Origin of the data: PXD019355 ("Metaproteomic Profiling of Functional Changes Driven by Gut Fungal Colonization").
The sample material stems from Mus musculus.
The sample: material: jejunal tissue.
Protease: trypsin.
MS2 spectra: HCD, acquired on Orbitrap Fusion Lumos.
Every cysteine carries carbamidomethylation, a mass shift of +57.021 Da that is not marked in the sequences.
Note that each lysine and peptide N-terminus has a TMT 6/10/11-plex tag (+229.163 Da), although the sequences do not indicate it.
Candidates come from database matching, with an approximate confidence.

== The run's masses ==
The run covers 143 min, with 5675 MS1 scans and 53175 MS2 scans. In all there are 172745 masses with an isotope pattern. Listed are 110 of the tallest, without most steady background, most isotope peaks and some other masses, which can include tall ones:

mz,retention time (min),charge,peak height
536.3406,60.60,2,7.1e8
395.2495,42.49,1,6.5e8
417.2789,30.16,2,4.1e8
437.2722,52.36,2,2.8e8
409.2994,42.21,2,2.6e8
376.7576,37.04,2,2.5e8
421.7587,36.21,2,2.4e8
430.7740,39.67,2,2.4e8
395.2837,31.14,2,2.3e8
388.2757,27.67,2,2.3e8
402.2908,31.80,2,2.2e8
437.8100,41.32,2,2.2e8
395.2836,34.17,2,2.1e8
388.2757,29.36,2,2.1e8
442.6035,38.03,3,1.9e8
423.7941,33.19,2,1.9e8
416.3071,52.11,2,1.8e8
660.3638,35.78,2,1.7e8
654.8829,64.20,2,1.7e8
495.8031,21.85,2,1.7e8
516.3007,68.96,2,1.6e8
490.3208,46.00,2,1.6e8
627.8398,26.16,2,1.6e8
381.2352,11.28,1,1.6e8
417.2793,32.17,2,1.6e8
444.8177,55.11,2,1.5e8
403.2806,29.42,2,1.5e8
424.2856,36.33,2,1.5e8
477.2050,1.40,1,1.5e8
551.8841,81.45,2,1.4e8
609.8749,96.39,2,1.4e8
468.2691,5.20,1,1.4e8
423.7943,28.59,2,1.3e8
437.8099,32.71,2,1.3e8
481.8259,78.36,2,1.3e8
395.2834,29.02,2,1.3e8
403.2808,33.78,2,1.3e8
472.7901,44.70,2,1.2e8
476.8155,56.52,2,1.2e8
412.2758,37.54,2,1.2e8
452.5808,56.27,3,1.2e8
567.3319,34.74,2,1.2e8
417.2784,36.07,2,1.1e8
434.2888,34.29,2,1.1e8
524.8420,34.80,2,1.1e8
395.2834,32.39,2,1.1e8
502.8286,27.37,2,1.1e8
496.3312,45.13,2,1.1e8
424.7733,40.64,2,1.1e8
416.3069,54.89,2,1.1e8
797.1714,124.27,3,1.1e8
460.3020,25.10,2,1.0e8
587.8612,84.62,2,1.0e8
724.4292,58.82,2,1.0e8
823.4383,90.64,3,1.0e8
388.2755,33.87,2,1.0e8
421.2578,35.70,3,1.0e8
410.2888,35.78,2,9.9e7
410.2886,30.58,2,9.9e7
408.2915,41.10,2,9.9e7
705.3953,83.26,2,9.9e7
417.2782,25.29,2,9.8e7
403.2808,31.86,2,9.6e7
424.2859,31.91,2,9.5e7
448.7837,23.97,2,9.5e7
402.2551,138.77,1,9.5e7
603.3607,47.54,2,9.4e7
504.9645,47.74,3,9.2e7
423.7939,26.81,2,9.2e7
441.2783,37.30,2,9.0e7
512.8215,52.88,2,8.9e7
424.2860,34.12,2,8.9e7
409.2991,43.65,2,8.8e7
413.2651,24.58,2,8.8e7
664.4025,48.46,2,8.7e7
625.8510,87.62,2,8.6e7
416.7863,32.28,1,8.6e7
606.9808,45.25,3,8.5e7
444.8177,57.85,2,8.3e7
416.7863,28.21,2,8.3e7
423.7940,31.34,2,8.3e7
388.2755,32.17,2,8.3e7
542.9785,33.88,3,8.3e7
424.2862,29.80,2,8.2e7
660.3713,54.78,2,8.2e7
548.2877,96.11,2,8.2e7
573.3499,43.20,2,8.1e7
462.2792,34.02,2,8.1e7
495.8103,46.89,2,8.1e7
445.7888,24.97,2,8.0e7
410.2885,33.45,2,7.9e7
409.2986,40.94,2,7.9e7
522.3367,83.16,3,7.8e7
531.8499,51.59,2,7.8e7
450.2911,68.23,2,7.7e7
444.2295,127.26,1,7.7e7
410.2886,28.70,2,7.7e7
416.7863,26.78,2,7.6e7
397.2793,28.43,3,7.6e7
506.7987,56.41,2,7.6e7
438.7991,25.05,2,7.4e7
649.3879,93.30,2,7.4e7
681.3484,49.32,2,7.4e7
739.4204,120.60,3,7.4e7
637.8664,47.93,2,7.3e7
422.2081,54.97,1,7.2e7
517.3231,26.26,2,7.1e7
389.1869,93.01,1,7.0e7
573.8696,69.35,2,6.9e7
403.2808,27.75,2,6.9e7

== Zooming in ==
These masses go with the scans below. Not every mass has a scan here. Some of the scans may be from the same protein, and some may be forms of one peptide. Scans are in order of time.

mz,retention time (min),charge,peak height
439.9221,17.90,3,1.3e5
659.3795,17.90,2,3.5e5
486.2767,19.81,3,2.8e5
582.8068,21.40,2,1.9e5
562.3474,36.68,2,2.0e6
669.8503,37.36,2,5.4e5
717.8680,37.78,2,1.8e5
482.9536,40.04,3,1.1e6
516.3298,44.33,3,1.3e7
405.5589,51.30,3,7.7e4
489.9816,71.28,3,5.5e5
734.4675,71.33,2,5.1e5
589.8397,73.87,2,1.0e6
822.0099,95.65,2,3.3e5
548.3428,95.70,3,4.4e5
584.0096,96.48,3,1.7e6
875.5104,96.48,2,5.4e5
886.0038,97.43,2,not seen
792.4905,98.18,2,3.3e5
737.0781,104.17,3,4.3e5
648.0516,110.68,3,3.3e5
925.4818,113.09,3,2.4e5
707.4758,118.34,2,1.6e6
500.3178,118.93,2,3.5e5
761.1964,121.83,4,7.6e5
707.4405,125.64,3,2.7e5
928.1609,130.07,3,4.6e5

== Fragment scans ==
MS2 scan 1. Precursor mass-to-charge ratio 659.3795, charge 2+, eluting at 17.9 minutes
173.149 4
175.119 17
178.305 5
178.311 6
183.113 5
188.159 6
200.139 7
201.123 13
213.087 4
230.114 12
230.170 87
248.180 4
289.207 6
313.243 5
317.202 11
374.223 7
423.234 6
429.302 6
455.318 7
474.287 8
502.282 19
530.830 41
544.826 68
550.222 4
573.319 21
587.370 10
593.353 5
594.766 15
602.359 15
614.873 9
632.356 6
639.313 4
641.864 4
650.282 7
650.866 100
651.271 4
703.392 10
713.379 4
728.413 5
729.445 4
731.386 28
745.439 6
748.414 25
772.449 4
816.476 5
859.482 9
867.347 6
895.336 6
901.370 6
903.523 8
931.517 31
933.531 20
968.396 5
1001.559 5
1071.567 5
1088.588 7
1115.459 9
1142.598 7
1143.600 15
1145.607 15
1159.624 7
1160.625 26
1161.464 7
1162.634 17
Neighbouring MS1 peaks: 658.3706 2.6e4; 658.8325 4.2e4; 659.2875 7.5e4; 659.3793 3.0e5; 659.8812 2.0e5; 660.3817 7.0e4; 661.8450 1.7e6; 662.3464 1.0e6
Possible peptides:
* SGQASAKPN (99%)
Source protein: Peroxisomal bifunctional enzyme (Ehhadh, Q9DBM2)
Explained peaks: 213.087 (y2-NH3), 230.114 (y2), 230.170 (cleaved tag), 289.207 (a1), 317.202 (b1), 374.223 (b2), 474.287 (a3), 502.282 (b3), 544.826 (b7^2), 573.319 (b4), 587.370 (y3), 593.353 (b8^2), 650.866 (parent-NH3^2), 703.392 (a6), 713.379 (b6-H2O), 728.413 (y5-NH3), 731.386 (b6), 745.439 (y5), 816.476 (y6), 1001.559 (y8)

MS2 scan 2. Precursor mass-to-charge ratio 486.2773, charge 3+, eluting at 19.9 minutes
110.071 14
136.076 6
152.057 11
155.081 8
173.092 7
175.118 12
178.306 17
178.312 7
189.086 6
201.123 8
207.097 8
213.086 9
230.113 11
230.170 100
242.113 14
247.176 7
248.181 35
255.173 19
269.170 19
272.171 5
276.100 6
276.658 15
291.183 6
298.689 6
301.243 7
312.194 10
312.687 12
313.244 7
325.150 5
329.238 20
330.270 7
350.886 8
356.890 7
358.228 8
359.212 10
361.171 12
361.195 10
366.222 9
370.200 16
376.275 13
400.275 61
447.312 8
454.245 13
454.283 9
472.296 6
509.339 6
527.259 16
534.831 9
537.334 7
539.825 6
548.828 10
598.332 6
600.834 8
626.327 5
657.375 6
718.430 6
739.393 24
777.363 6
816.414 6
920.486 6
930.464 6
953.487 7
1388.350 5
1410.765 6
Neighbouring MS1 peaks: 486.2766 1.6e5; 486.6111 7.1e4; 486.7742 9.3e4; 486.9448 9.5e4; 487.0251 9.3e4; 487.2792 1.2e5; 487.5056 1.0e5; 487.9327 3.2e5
Possible peptides:
* VAHSDKPGST (99%)
Source protein: Vesicle-associated membrane protein-associated protein A (Vapa, Q9WV55)
Explained peaks: 110.071 (immonium H), 189.086 (y2-H2O), 207.097 (y2), 230.170 (cleaved tag), 242.113 (int(PGS)), 269.170 (b3^2), 301.243 (a1), 312.687 (b4^2), 329.238 (b1), 361.171 (y4), 361.195 (b5-H2O^2), 370.200 (b5^2), 400.275 (b2), 509.339 (a3), 537.334 (b3), 539.825 (b6-H2O^2), 548.828 (b6^2), 657.375 (int(SDKP)), 718.430 (y5), 739.393 (b5), 920.486 (y7)

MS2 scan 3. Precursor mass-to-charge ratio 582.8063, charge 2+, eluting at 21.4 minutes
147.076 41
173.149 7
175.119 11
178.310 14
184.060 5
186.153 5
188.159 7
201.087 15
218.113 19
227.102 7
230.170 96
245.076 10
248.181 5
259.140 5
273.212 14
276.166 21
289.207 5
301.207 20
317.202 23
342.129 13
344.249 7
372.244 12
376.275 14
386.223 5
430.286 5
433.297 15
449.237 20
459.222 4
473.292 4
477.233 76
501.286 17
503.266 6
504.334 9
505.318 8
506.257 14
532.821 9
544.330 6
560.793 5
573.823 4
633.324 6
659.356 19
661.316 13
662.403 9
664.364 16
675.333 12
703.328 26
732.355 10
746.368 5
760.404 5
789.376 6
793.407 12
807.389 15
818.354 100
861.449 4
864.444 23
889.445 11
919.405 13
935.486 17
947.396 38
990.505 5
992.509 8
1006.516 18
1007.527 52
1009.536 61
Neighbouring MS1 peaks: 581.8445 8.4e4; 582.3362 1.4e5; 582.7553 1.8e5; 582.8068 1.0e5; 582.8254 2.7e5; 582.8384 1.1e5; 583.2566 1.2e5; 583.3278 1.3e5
Possible peptides:
* SLNDTETR (90%)
Source protein: Vesicle-associated membrane protein-associated protein A (Vapa, Q9WV55)
Explained peaks: 175.119 (y1), 230.170 (cleaved tag), 259.140 (y2-NH3), 276.166 (y2), 289.207 (a1), 317.202 (b1), 430.286 (b2), 506.257 (y4), 544.330 (b3), 659.356 (b4), 760.404 (b5), 861.449 (a6), 889.445 (b6)

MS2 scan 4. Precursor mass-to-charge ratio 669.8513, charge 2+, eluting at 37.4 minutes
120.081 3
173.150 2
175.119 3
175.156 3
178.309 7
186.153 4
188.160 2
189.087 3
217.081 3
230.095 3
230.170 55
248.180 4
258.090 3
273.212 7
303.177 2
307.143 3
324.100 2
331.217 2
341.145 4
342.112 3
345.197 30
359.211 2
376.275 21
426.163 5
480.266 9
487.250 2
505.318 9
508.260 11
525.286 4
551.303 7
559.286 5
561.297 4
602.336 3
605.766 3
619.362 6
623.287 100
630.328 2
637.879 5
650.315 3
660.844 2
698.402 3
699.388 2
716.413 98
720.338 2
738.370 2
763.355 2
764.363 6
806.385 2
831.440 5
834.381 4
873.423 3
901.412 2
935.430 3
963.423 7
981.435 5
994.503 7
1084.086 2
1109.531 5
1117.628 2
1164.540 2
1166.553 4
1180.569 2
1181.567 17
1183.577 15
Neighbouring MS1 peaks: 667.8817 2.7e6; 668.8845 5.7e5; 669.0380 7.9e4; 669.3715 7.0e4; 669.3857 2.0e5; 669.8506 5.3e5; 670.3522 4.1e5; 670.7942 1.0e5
Possible peptides:
* DYDPNEK (99%)
Source protein: Vesicle-associated membrane protein-associated protein A (Vapa, Q9WV55) (or a close relative)
Explained peaks: 230.170 (cleaved tag), 341.145 (int(PNE)), 345.197 (b1), 376.275 (y1), 480.266 (a2), 505.318 (y2), 508.260 (b2), 602.336 (y3-NH3), 619.362 (y3), 623.287 (b3), 660.844 (parent-H2O^2), 698.402 (y4-H2O), 699.388 (y4-NH3), 716.413 (y4), 720.338 (b4), 806.385 (a5), 831.440 (y5), 834.381 (b5), 935.430 (a6), 963.423 (b6), 994.503 (y6)

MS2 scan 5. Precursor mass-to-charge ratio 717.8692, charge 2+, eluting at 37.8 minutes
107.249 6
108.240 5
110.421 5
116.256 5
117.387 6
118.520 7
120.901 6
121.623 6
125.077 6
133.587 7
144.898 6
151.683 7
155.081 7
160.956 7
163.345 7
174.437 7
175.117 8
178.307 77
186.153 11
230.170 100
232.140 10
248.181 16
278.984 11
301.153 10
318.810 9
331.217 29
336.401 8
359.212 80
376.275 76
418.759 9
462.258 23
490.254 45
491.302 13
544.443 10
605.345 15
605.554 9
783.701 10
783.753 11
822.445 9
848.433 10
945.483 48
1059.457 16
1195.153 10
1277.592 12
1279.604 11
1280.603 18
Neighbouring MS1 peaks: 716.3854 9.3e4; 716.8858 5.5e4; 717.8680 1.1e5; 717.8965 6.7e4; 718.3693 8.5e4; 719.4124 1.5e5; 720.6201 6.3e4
Possible peptides:
* EMPNENDK (99%)
Source protein: Vesicle-associated membrane protein-associated protein A (Vapa, Q9WV55)
Explained peaks: 230.170 (cleaved tag), 331.217 (a1), 359.212 (b1), 376.275 (y1), 462.258 (a2), 490.254 (b2), 491.302 (y2), 605.345 (y3), 848.433 (y5), 945.483 (y6), 1059.457 (b7)

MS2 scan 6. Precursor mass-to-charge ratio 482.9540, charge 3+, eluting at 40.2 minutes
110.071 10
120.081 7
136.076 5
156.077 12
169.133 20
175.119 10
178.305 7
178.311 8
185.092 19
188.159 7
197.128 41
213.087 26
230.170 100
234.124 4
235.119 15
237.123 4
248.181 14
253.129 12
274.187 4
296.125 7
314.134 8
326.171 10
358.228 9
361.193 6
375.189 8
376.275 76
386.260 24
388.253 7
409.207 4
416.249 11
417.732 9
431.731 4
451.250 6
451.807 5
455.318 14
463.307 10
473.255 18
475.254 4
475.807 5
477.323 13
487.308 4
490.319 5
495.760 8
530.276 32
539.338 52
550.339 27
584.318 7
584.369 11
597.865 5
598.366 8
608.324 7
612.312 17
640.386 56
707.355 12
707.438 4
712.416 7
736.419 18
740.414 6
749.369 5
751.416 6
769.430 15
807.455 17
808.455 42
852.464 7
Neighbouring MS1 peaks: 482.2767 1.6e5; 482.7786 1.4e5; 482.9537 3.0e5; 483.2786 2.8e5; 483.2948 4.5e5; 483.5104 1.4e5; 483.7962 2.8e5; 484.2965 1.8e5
Possible peptides:
* QDGPLPKPH (85%)
Source protein: Vesicle-associated membrane protein-associated protein A (Vapa, Q9WV55)
Explained peaks: 110.071 (immonium H), 156.077 (y1), 230.170 (cleaved tag), 235.119 (y2-H2O), 253.129 (y2), 358.228 (b1), 473.255 (b2), 530.276 (b3), 597.865 (b7^2), 707.438 (y4), 712.416 (a5), 740.414 (b5)

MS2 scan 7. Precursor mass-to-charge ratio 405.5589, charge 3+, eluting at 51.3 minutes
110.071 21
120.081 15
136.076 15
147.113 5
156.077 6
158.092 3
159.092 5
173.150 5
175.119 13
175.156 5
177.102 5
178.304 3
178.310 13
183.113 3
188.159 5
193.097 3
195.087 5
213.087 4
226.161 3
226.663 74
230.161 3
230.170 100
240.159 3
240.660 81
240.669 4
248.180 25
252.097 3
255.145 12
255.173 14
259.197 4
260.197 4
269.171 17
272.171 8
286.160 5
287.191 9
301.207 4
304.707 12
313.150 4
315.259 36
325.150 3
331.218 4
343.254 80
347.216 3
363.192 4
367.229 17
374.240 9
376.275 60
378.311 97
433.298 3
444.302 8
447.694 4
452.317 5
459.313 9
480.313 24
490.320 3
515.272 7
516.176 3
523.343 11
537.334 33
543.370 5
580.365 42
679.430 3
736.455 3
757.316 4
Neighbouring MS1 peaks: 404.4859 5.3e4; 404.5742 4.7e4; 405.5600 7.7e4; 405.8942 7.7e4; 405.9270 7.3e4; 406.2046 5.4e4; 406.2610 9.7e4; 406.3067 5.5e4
Possible peptides:
* LHGYGWPR (95%)
Source protein: Peroxisomal bifunctional enzyme (Ehhadh, Q9DBM2)
Explained peaks: 110.071 (immonium H), 136.076 (immonium Y), 158.092 (y1-NH3), 159.092 (immonium W), 175.119 (y1), 230.170 (cleaved tag), 240.660 (b2^2), 255.145 (y2-NH3), 269.171 (b3^2), 272.171 (y2), 315.259 (a1), 343.254 (b1), 452.317 (a2), 480.313 (b2), 515.272 (y4), 537.334 (b3)

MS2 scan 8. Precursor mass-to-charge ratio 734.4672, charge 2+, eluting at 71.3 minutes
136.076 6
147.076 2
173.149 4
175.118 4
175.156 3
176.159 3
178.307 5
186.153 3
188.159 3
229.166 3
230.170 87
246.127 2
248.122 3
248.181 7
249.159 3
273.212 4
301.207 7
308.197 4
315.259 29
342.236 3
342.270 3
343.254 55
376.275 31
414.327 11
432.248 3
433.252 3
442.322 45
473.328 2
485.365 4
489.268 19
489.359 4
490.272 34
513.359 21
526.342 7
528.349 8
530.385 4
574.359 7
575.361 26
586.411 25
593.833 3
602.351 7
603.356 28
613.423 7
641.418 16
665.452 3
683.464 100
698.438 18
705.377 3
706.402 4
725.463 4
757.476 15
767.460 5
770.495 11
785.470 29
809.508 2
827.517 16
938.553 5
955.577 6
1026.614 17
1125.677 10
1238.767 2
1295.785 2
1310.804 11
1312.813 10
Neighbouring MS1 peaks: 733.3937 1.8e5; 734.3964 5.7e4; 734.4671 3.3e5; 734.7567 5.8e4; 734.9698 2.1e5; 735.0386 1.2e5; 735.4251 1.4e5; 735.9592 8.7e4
Possible peptides:
* LVAQGSPPLK (99%)
Source protein: Peroxisomal bifunctional enzyme (Ehhadh, Q9DBM2)
Explained peaks: 230.170 (cleaved tag), 308.197 (int(PPL)), 315.259 (a1), 343.254 (b1), 376.275 (y1), 414.327 (a2), 442.322 (b2), 485.365 (a3), 489.359 (y2), 513.359 (b3), 586.411 (y3), 613.423 (a4), 641.418 (b4), 665.452 (y4-H2O), 683.464 (y4), 698.438 (b5), 725.463 (parent-H2O^2), 757.476 (a6), 767.460 (b6-H2O), 770.495 (y5), 785.470 (b6), 809.508 (y6-H2O), 827.517 (y6), 938.553 (y7-NH3), 955.577 (y7), 1026.614 (y8), 1125.677 (y9)

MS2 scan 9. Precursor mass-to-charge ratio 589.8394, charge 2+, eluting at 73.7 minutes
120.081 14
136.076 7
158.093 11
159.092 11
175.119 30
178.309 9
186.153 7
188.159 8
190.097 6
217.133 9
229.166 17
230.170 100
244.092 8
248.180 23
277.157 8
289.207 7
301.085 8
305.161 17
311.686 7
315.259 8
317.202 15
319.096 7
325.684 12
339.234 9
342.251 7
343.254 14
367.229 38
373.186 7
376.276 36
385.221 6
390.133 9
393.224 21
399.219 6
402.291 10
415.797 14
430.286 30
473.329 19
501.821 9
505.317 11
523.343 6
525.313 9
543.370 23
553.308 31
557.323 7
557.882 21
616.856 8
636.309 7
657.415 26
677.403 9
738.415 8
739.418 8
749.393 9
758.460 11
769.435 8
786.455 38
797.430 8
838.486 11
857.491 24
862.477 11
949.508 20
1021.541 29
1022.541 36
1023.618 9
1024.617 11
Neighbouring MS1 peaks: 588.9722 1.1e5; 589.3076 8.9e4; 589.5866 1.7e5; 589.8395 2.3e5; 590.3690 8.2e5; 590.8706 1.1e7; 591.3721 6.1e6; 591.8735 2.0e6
Possible peptides:
* SLINEAFR (99%)
Source protein: Peroxisomal bifunctional enzyme (Ehhadh, Q9DBM2)
Explained peaks: 120.081 (immonium F), 158.093 (y1-NH3), 175.119 (y1), 230.170 (cleaved tag), 289.207 (a1), 305.161 (y2-NH3), 317.202 (b1), 393.224 (y3), 402.291 (a2), 430.286 (b2), 543.370 (b3), 636.309 (y5), 657.415 (b4), 749.393 (y6), 758.460 (a5), 769.435 (b5-NH3), 786.455 (b5), 857.491 (b6), 862.477 (y7)

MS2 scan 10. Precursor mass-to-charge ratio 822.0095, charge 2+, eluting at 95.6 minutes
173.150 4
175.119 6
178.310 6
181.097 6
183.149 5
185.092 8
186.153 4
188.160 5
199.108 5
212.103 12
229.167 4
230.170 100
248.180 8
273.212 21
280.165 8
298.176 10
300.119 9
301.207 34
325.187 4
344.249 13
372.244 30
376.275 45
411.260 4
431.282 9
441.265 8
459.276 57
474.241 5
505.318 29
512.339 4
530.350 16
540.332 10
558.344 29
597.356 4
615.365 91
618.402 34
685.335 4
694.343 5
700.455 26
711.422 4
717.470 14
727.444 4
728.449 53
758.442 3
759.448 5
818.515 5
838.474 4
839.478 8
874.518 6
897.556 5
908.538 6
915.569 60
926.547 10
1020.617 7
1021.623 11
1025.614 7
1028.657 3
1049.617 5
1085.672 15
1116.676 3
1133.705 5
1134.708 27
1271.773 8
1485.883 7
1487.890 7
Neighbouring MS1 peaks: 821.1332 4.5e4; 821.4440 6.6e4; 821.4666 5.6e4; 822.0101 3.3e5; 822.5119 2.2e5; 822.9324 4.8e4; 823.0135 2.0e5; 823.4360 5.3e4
Possible peptides:
* AASVGLPTVLEK (99%)
Source protein: Peroxisomal bifunctional enzyme (Ehhadh, Q9DBM2)
Explained peaks: 181.097 (int(PT-H2O)), 199.108 (int(PT)), 230.170 (cleaved tag), 273.212 (a1), 280.165 (int(PTV-H2O)), 298.176 (int(PTV)), 301.207 (b1), 344.249 (a2), 372.244 (b2), 376.275 (y1), 411.260 (int(LPTV)), 431.282 (a3), 441.265 (b3-H2O), 459.276 (b3), 505.318 (y2), 530.350 (a4), 540.332 (b4-H2O), 558.344 (b4), 597.356 (b5-H2O), 615.365 (b5), 618.402 (y3), 700.455 (a6), 717.470 (y4), 728.449 (b6), 818.515 (y5), 897.556 (y6-H2O), 908.538 (b8-H2O), 915.569 (y6), 926.547 (b8), 1025.614 (b9), 1028.657 (y7), 1085.672 (y8), 1271.773 (y10)

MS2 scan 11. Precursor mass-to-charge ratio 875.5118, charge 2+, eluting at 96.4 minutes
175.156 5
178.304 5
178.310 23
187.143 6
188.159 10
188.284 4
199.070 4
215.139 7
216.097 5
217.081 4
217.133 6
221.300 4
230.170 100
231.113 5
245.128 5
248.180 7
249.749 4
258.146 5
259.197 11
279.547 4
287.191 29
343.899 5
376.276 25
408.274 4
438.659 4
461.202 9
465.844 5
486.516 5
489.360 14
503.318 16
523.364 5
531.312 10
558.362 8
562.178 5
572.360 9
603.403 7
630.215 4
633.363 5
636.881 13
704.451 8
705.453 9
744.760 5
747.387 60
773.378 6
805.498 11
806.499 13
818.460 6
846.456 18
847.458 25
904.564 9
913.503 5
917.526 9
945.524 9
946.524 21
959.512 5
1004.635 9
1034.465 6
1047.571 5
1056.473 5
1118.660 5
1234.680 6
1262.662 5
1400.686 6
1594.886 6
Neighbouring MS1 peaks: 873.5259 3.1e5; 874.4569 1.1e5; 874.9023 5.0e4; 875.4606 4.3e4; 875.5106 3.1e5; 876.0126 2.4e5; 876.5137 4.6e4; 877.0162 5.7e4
Possible peptides:
* GPFTDVVTTNLK (99%)
Source protein: Vesicle-associated membrane protein-associated protein A (Vapa, Q9WV55) (or a close relative)
Explained peaks: 230.170 (cleaved tag), 259.197 (a1), 287.191 (b1), 376.276 (y1), 461.202 (int(PFTD)), 489.360 (y2), 503.318 (a3), 531.312 (b3), 603.403 (y3), 704.451 (y4), 747.387 (b5), 805.498 (y5), 818.460 (a6), 846.456 (b6), 904.564 (y6), 917.526 (a7), 945.524 (b7), 1118.660 (y8)

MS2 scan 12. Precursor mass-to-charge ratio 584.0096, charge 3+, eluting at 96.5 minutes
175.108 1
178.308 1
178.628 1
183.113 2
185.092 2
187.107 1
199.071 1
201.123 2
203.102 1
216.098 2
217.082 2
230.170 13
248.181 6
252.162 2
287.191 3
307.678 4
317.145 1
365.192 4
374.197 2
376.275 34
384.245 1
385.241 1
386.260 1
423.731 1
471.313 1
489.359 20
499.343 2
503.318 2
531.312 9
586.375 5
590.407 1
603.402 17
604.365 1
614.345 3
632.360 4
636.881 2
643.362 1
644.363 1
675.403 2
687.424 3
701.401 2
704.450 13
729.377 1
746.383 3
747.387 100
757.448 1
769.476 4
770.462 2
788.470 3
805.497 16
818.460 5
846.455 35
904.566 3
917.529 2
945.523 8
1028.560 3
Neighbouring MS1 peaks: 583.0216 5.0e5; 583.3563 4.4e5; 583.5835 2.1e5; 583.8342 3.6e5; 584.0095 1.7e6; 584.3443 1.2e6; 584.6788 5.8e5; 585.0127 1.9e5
Same neutral mass as scan 11, in a different charge state and at about the same time. Recurring here: scan 11's b6, b7, y1, y2, y3, y4, y5 and y6.
Possible peptides:
* GPFTDVVTTNLK (99%)
Source protein: Vesicle-associated membrane protein-associated protein A (Vapa, Q9WV55) (or a close relative)
Explained peaks: 175.108 (int(TT-CO)), 183.113 (int(VT-H2O)), 185.092 (int(TT-H2O)), 199.071 (int(TD-H2O)), 201.123 (int(VT)), 203.102 (int(TT)), 216.098 (int(TN)), 217.082 (int(TD)), 230.170 (cleaved tag), 287.191 (b1), 317.145 (int(TTN)), 376.275 (y1), 384.245 (b2), 489.359 (y2), 503.318 (a3), 531.312 (b3), 586.375 (y3-NH3), 603.402 (y3), 604.365 (a4), 614.345 (b4-H2O), 632.360 (b4), 687.424 (y4-NH3), 704.450 (y4), 729.377 (b5-H2O), 747.387 (b5), 788.470 (y5-NH3), 805.497 (y5), 818.460 (a6), 846.455 (b6), 904.566 (y6), 917.529 (a7), 945.523 (b7), 1028.560 (b8-H2O)

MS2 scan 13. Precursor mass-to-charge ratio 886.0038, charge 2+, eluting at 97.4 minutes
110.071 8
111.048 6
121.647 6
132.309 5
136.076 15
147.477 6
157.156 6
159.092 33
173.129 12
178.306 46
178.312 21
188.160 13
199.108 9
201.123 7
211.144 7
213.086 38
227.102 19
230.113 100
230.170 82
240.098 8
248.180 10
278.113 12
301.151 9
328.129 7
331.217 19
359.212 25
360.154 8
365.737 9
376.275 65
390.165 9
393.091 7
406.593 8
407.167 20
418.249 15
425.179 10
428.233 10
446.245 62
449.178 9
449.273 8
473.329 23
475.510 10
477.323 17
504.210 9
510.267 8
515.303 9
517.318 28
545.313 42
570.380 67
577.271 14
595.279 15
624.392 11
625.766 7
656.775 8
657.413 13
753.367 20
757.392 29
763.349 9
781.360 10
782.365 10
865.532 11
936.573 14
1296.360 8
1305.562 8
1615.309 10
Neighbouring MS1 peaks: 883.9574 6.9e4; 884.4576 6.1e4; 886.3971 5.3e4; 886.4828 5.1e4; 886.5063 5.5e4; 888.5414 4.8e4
Possible peptides:
* ESVPDFPLSPPK (99%)
Source protein: Stathmin (Stmn1, P54227)
Explained peaks: 230.170 (cleaved tag), 331.217 (a1), 359.212 (b1), 360.154 (int(PDF)), 376.275 (y1), 418.249 (a2), 428.233 (b2-H2O), 446.245 (b2), 473.329 (y2), 517.318 (a3), 545.313 (b3), 570.380 (y3), 657.413 (y4), 757.392 (b5)

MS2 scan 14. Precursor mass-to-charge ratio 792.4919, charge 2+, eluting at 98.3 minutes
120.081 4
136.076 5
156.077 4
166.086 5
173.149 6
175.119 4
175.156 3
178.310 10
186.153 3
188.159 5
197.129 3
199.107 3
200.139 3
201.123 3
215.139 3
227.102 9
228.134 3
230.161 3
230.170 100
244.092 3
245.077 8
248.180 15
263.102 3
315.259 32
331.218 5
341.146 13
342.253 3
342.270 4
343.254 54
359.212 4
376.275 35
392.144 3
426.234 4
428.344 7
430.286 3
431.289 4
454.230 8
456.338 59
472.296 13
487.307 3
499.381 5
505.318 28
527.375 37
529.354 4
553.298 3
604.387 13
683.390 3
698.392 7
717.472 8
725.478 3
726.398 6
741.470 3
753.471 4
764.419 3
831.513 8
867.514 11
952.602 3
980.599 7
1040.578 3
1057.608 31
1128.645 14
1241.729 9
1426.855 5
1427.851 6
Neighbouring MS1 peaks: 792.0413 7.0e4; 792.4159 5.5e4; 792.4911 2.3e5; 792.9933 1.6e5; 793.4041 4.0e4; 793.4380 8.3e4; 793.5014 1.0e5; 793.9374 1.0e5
Possible peptides:
* LLAPENLVEK (99%)
Source protein: Atlastin-2 (Atl2, Q6PA06)
Explained peaks: 199.107 (int(PE-CO)), 200.139 (int(NL-CO)), 227.102 (int(PE)), 228.134 (int(NL)), 230.170 (cleaved tag), 244.092 (int(EN)), 315.259 (a1), 341.146 (int(PEN)), 343.254 (b1), 376.275 (y1), 428.344 (a2), 454.230 (int(PENL)), 456.338 (b2), 487.307 (y2-H2O), 499.381 (a3), 505.318 (y2), 527.375 (b3), 553.298 (int(PENLV)), 604.387 (y3), 717.472 (y4), 725.478 (a5), 753.471 (b5), 831.513 (y5), 867.514 (b6), 952.602 (a7), 980.599 (b7), 1040.578 (y7-NH3), 1057.608 (y7), 1128.645 (y8), 1241.729 (y9)

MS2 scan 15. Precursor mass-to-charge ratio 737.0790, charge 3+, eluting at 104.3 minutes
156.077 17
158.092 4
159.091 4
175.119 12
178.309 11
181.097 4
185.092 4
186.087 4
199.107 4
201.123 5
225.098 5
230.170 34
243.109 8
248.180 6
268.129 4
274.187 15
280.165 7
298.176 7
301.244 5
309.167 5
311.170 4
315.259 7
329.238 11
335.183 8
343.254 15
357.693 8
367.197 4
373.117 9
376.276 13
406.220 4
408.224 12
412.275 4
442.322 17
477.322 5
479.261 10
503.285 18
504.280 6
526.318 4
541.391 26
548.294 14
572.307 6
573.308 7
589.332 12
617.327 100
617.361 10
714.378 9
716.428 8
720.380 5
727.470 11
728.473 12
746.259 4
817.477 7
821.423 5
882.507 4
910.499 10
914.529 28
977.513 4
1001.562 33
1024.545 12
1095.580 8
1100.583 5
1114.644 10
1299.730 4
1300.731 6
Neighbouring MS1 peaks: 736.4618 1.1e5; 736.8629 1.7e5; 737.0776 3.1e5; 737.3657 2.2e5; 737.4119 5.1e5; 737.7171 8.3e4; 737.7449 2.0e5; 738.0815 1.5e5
Possible peptides:
* LCNPPVNAISPTVITEVR (99%)
Source protein: Peroxisomal bifunctional enzyme (Ehhadh, Q9DBM2)
Explained peaks: 158.092 (y1-NH3), 175.119 (y1), 181.097 (int(PT-H2O)), 185.092 (int(SP)), 186.087 (int(NA)), 199.107 (int(PT)), 201.123 (int(IS)), 230.170 (cleaved tag), 274.187 (y2), 280.165 (int(ISP-H2O)), 298.176 (int(ISP)), 311.170 (int(PVN)), 315.259 (a1), 343.254 (b1), 408.224 (int(NPPV)), 479.261 (int(PPVNA)), 503.285 (b2), 504.280 (y4), 589.332 (a3), 617.327 (b3), 617.361 (y5), 714.378 (b4), 716.428 (y6), 817.477 (y7), 882.507 (a6), 910.499 (b6), 914.529 (y8), 1001.562 (y9), 1024.545 (b7), 1095.580 (b8), 1114.644 (y10), 1299.730 (y12), 1300.731 (y12 13C)

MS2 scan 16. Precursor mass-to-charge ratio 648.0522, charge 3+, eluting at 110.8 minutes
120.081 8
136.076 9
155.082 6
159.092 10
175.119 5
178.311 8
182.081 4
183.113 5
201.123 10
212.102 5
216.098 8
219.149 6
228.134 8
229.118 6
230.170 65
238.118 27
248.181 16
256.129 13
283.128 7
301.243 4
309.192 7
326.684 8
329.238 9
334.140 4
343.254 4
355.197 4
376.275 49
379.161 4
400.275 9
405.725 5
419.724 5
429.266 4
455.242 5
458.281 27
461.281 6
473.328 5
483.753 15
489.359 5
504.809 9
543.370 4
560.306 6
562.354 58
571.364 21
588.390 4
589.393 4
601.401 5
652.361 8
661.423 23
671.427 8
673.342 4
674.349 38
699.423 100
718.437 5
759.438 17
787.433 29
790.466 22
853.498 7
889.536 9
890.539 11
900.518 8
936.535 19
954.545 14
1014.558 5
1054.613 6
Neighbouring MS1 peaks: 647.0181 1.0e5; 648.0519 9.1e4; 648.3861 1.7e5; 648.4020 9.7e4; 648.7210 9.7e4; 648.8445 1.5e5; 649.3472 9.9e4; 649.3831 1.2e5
Possible peptides:
* VELQPGTVVEVWK (99%)
Source protein: Beta-hexosaminidase subunit beta (Hexb, P20060)
Explained peaks: 155.082 (int(PG)), 159.092 (immonium W), 183.113 (int(TV-H2O)), 201.123 (int(TV)), 229.118 (int(VE)), 230.170 (cleaved tag), 238.118 (int(PGT-H2O)), 256.129 (int(PGT)), 301.243 (a1), 329.238 (b1), 355.197 (int(PGTV)), 376.275 (y1), 458.281 (b2), 543.370 (a3), 562.354 (y2), 571.364 (b3), 661.423 (y3), 671.427 (a4), 699.423 (b4), 790.466 (y4), 853.498 (b6), 889.536 (y5), 936.535 (b7-H2O), 954.545 (b7)

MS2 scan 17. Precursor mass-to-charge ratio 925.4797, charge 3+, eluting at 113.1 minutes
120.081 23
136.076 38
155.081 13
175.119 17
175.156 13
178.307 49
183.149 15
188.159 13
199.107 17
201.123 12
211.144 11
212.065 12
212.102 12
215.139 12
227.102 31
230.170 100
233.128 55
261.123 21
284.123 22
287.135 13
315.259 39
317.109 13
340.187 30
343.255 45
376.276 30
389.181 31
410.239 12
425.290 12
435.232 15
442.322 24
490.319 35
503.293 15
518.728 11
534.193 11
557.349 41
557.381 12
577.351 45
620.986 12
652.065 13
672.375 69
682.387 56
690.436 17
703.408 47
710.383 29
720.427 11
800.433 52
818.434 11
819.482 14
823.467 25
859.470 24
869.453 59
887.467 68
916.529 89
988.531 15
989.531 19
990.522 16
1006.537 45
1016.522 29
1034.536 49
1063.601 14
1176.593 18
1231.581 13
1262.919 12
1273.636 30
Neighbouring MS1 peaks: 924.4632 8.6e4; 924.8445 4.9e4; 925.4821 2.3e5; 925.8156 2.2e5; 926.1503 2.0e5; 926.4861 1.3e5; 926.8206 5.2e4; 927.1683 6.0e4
Possible peptides:
* IVDDQSFPYQSTTFPELSNK (99%)
Source protein: Beta-hexosaminidase subunit beta (Hexb, P20060)
Explained peaks: 120.081 (immonium F), 136.076 (immonium Y), 199.107 (int(PE-CO)), 201.123 (int(LS)), 227.102 (int(PE)), 230.170 (cleaved tag), 233.128 (int(PY-CO)), 261.123 (int(PY)), 315.259 (a1), 340.187 (int(PEL)), 343.255 (b1), 376.276 (y1), 389.181 (int(PYQ)), 410.239 (y5^2), 442.322 (b2), 490.319 (y2), 557.349 (b3), 577.351 (y3), 672.375 (b4), 690.436 (y4), 800.433 (b5), 819.482 (y5), 859.470 (a6), 869.453 (b6-H2O), 887.467 (b6), 916.529 (y6), 1006.537 (a7), 1016.522 (b7-H2O), 1034.536 (b7), 1063.601 (y7)

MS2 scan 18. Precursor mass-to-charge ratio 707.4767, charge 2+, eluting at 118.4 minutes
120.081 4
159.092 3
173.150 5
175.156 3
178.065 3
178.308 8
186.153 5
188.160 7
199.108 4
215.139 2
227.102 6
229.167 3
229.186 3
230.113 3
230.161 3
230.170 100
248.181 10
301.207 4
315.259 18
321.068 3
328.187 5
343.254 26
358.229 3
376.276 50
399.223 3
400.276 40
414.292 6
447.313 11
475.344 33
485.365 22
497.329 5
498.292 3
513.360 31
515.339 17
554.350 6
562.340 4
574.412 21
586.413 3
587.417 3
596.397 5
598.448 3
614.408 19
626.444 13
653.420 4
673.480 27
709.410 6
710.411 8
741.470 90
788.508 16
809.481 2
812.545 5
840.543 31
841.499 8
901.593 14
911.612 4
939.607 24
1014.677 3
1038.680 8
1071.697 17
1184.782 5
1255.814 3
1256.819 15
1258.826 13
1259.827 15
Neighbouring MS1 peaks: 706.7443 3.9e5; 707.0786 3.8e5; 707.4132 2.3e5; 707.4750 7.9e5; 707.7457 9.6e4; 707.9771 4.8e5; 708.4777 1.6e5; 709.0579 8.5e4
Possible peptides:
* LGILDVVVK (99%)
Source protein: Peroxisomal bifunctional enzyme (Ehhadh, Q9DBM2)
Explained peaks: 230.170 (cleaved tag), 315.259 (a1), 328.187 (int(LDV)), 343.254 (b1), 376.276 (y1), 399.223 (int(GILD)), 400.276 (b2), 475.344 (y2), 485.365 (a3), 513.360 (b3), 574.412 (y3), 598.448 (a4), 626.444 (b4), 673.480 (y4), 741.470 (b5), 788.508 (y5), 812.545 (a6), 840.543 (b6), 901.593 (y6), 911.612 (a7), 939.607 (b7), 1014.677 (y7), 1038.680 (b8), 1071.697 (y8)
Probably co-isolated: ALTVPELTQQVFDAK [z=3] - 414.292 (b2), 447.313 (y2), 515.339 (b3), 562.340 (y3), 614.408 (b4), 709.410 (y4)

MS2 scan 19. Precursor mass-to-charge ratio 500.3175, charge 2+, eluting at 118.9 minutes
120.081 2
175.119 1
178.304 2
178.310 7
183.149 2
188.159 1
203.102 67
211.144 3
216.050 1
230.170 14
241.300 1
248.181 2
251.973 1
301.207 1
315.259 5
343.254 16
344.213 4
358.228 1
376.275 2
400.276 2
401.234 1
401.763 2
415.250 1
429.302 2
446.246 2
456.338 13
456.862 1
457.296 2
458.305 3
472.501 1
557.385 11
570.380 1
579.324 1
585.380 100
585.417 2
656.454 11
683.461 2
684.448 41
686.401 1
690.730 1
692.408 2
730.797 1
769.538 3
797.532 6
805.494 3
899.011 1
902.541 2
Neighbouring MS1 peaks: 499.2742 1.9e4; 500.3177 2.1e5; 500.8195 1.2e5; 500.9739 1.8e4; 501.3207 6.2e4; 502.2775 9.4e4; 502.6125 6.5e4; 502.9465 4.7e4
Possible peptides:
* LLEVIPS (85%)
Source protein: Peroxisomal bifunctional enzyme (Ehhadh, Q9DBM2)
Explained peaks: 183.149 (int(IP-CO)), 203.102 (y2), 211.144 (int(IP)), 230.170 (cleaved tag), 315.259 (a1), 343.254 (b1), 456.338 (b2), 557.385 (a3), 585.380 (b3), 656.454 (a4), 684.448 (b4), 769.538 (a5), 797.532 (b5)

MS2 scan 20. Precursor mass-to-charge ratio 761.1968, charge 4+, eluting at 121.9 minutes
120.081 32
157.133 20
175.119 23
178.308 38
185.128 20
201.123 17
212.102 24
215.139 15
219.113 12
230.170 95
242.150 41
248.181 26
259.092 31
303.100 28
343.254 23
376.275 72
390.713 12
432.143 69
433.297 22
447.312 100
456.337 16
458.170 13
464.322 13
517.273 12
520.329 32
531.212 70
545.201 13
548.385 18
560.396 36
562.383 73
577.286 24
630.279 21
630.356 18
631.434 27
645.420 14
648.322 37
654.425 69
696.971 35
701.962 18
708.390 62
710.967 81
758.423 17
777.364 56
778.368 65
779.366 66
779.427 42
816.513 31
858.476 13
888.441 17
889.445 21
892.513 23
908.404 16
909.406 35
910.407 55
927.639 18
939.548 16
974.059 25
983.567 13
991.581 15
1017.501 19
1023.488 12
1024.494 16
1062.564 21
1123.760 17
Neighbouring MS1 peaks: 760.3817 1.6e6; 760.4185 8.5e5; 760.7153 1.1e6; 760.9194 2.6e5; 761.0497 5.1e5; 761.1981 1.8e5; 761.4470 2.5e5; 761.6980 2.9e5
Possible peptides:
* ILNKPVPSLPNMDSVFAEAIAK (99%)
Source protein: Peroxisomal bifunctional enzyme (Ehhadh, Q9DBM2)
Explained peaks: 120.081 (immonium F), 230.170 (cleaved tag), 343.254 (b1), 376.275 (y1), 447.312 (y2), 456.337 (b2), 458.170 (int(PNMD)), 464.322 (b4^2), 545.201 (int(PNMDS)), 560.396 (y3), 562.383 (b6^2), 631.434 (y4), 645.420 (b8-H2O^2), 654.425 (b8^2), 701.962 (b9-H2O^2), 710.967 (b9^2), 816.513 (b11^2), 927.639 (b4), 939.548 (b13^2), 974.059 (b14-H2O^2), 1123.760 (b6)

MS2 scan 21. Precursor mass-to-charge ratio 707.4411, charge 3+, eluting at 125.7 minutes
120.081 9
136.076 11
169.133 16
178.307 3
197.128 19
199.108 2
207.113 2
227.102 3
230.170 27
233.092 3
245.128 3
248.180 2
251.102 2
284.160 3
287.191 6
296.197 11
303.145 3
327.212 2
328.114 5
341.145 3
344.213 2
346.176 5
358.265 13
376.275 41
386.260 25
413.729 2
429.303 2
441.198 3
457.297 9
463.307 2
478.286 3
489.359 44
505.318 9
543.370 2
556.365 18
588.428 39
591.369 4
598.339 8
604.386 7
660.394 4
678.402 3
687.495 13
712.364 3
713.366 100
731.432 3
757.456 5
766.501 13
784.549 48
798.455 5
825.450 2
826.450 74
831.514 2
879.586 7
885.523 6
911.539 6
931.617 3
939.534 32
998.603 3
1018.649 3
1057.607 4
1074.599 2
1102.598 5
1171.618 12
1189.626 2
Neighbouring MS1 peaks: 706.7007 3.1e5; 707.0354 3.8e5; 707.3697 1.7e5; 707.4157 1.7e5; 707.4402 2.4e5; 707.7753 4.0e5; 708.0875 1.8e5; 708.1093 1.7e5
Against scan 14, the neutral mass is about 536.33 Da heavier. Recurring here: that scan's y1, y2, y3, y5 and y7. Shifted by that mass: that scan's b1 to 879.586 (b6 here).
Possible peptides:
* NLVPLLLAPENLVEK (99%)
Source protein: Atlastin-2 (Atl2, Q6PA06)
Explained peaks: 230.170 (cleaved tag), 344.213 (b1), 358.265 (y1-H2O), 376.275 (y1), 429.303 (a2), 457.297 (b2), 505.318 (y2), 556.365 (b3), 604.386 (y3), 766.501 (b5), 831.514 (y5), 879.586 (b6), 1057.607 (y7)

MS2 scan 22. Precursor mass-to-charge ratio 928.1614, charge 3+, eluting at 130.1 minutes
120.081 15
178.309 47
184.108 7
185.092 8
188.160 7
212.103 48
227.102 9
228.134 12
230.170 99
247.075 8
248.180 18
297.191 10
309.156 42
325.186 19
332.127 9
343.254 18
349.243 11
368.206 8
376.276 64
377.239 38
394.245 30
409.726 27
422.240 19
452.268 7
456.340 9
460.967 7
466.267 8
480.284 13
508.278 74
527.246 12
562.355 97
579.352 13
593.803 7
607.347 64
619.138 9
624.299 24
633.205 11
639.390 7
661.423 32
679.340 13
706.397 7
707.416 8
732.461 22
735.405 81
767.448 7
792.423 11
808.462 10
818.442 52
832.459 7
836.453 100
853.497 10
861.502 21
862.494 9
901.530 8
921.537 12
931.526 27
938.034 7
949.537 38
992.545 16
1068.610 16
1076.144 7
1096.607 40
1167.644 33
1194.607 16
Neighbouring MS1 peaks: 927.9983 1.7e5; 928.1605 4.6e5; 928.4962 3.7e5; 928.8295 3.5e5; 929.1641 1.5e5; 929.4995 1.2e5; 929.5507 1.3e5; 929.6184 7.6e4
Possible peptides:
* FMVQTIFAPPNISDMEAVWK (99%)
Source protein: Vesicle-associated membrane protein-associated protein A (Vapa, Q9WV55)
Explained peaks: 120.081 (immonium F), 184.108 (int(PN-CO)), 212.103 (int(PN)), 228.134 (int(VQ)), 230.170 (cleaved tag), 247.075 (int(DM)), 309.156 (int(PPN)), 325.186 (int(PNI)), 332.127 (int(MEA)), 349.243 (a1), 376.276 (y1), 377.239 (b1), 422.240 (int(PPNI)), 480.284 (a2), 508.278 (b2), 527.246 (int(PNISD)), 562.355 (y2), 579.352 (a3), 607.347 (b3), 624.299 (int(PPNISD)), 661.423 (y3), 707.416 (a4), 732.461 (y4), 735.405 (b4), 808.462 (a5), 818.442 (b5-H2O), 836.453 (b5), 861.502 (y5), 921.537 (a6), 931.526 (b6-H2O), 949.537 (b6), 992.545 (y6), 1068.610 (a7), 1096.607 (b7), 1167.644 (b8), 1194.607 (y8)

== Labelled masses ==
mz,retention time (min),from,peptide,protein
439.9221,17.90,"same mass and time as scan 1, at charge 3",SGQASAKPN,Ehhadh
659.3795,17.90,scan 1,SGQASAKPN,Ehhadh
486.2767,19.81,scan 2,VAHSDKPGST,Vapa
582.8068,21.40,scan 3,SLNDTETR,Vapa
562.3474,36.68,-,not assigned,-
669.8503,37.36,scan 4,DYDPNEK,Vapa (or a close relative)
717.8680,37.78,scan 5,EMPNENDK,Vapa
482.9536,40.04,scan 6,QDGPLPKPH,Vapa
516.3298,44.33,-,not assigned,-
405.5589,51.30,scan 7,LHGYGWPR,Ehhadh
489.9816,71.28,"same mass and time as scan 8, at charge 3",LVAQGSPPLK,Ehhadh
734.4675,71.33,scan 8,LVAQGSPPLK,Ehhadh
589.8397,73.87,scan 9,SLINEAFR,Ehhadh
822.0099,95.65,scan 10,AASVGLPTVLEK,Ehhadh
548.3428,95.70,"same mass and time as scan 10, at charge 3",AASVGLPTVLEK,Ehhadh
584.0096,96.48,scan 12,GPFTDVVTTNLK,Vapa (or a close relative)
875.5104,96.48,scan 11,GPFTDVVTTNLK,Vapa (or a close relative)
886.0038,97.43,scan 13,ESVPDFPLSPPK,Stmn1
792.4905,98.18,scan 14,LLAPENLVEK,Atl2
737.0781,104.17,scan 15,LCNPPVNAISPTVITEVR,Ehhadh
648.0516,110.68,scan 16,VELQPGTVVEVWK,Hexb
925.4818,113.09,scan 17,IVDDQSFPYQSTTFPELSNK,Hexb
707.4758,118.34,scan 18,LGILDVVVK,Ehhadh
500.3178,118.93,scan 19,LLEVIPS,Ehhadh
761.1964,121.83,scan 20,ILNKPVPSLPNMDSVFAEAIAK,Ehhadh
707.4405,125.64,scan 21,NLVPLLLAPENLVEK,Atl2
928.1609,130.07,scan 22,FMVQTIFAPPNISDMEAVWK,Vapa

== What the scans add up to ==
- Scans 1, 7, 8, 9, 10, 15, 18, 19 and 20: 9 peptides of Peroxisomal bifunctional enzyme (Ehhadh, Q9DBM2). These scans cover residues 16-33, 164-172, 196-217, 349-357, 437-443, 621-628, 646-653, 662-673 and 696-705 of its 718 residues.
- Scans 2, 3, 4, 5, 6, 11, 12 and 22: 7 peptides of Vesicle-associated membrane protein-associated protein A (Vapa, Q9WV55). These scans cover residues 27-38, 84-90, 95-114, 131-138, 155-163, 166-173 and 206-215 of its 249 residues. 2 of the peptides could also come from a close relative.
- Scans 14 and 21: 2 peptides of Atlastin-2 (Atl2, Q6PA06). These scans cover residues 326-340 of its 583 residues.
- Scans 16 and 17: 2 peptides of Beta-hexosaminidase subunit beta (Hexb, P20060). These scans cover residues 217-236 and 392-404 of its 536 residues.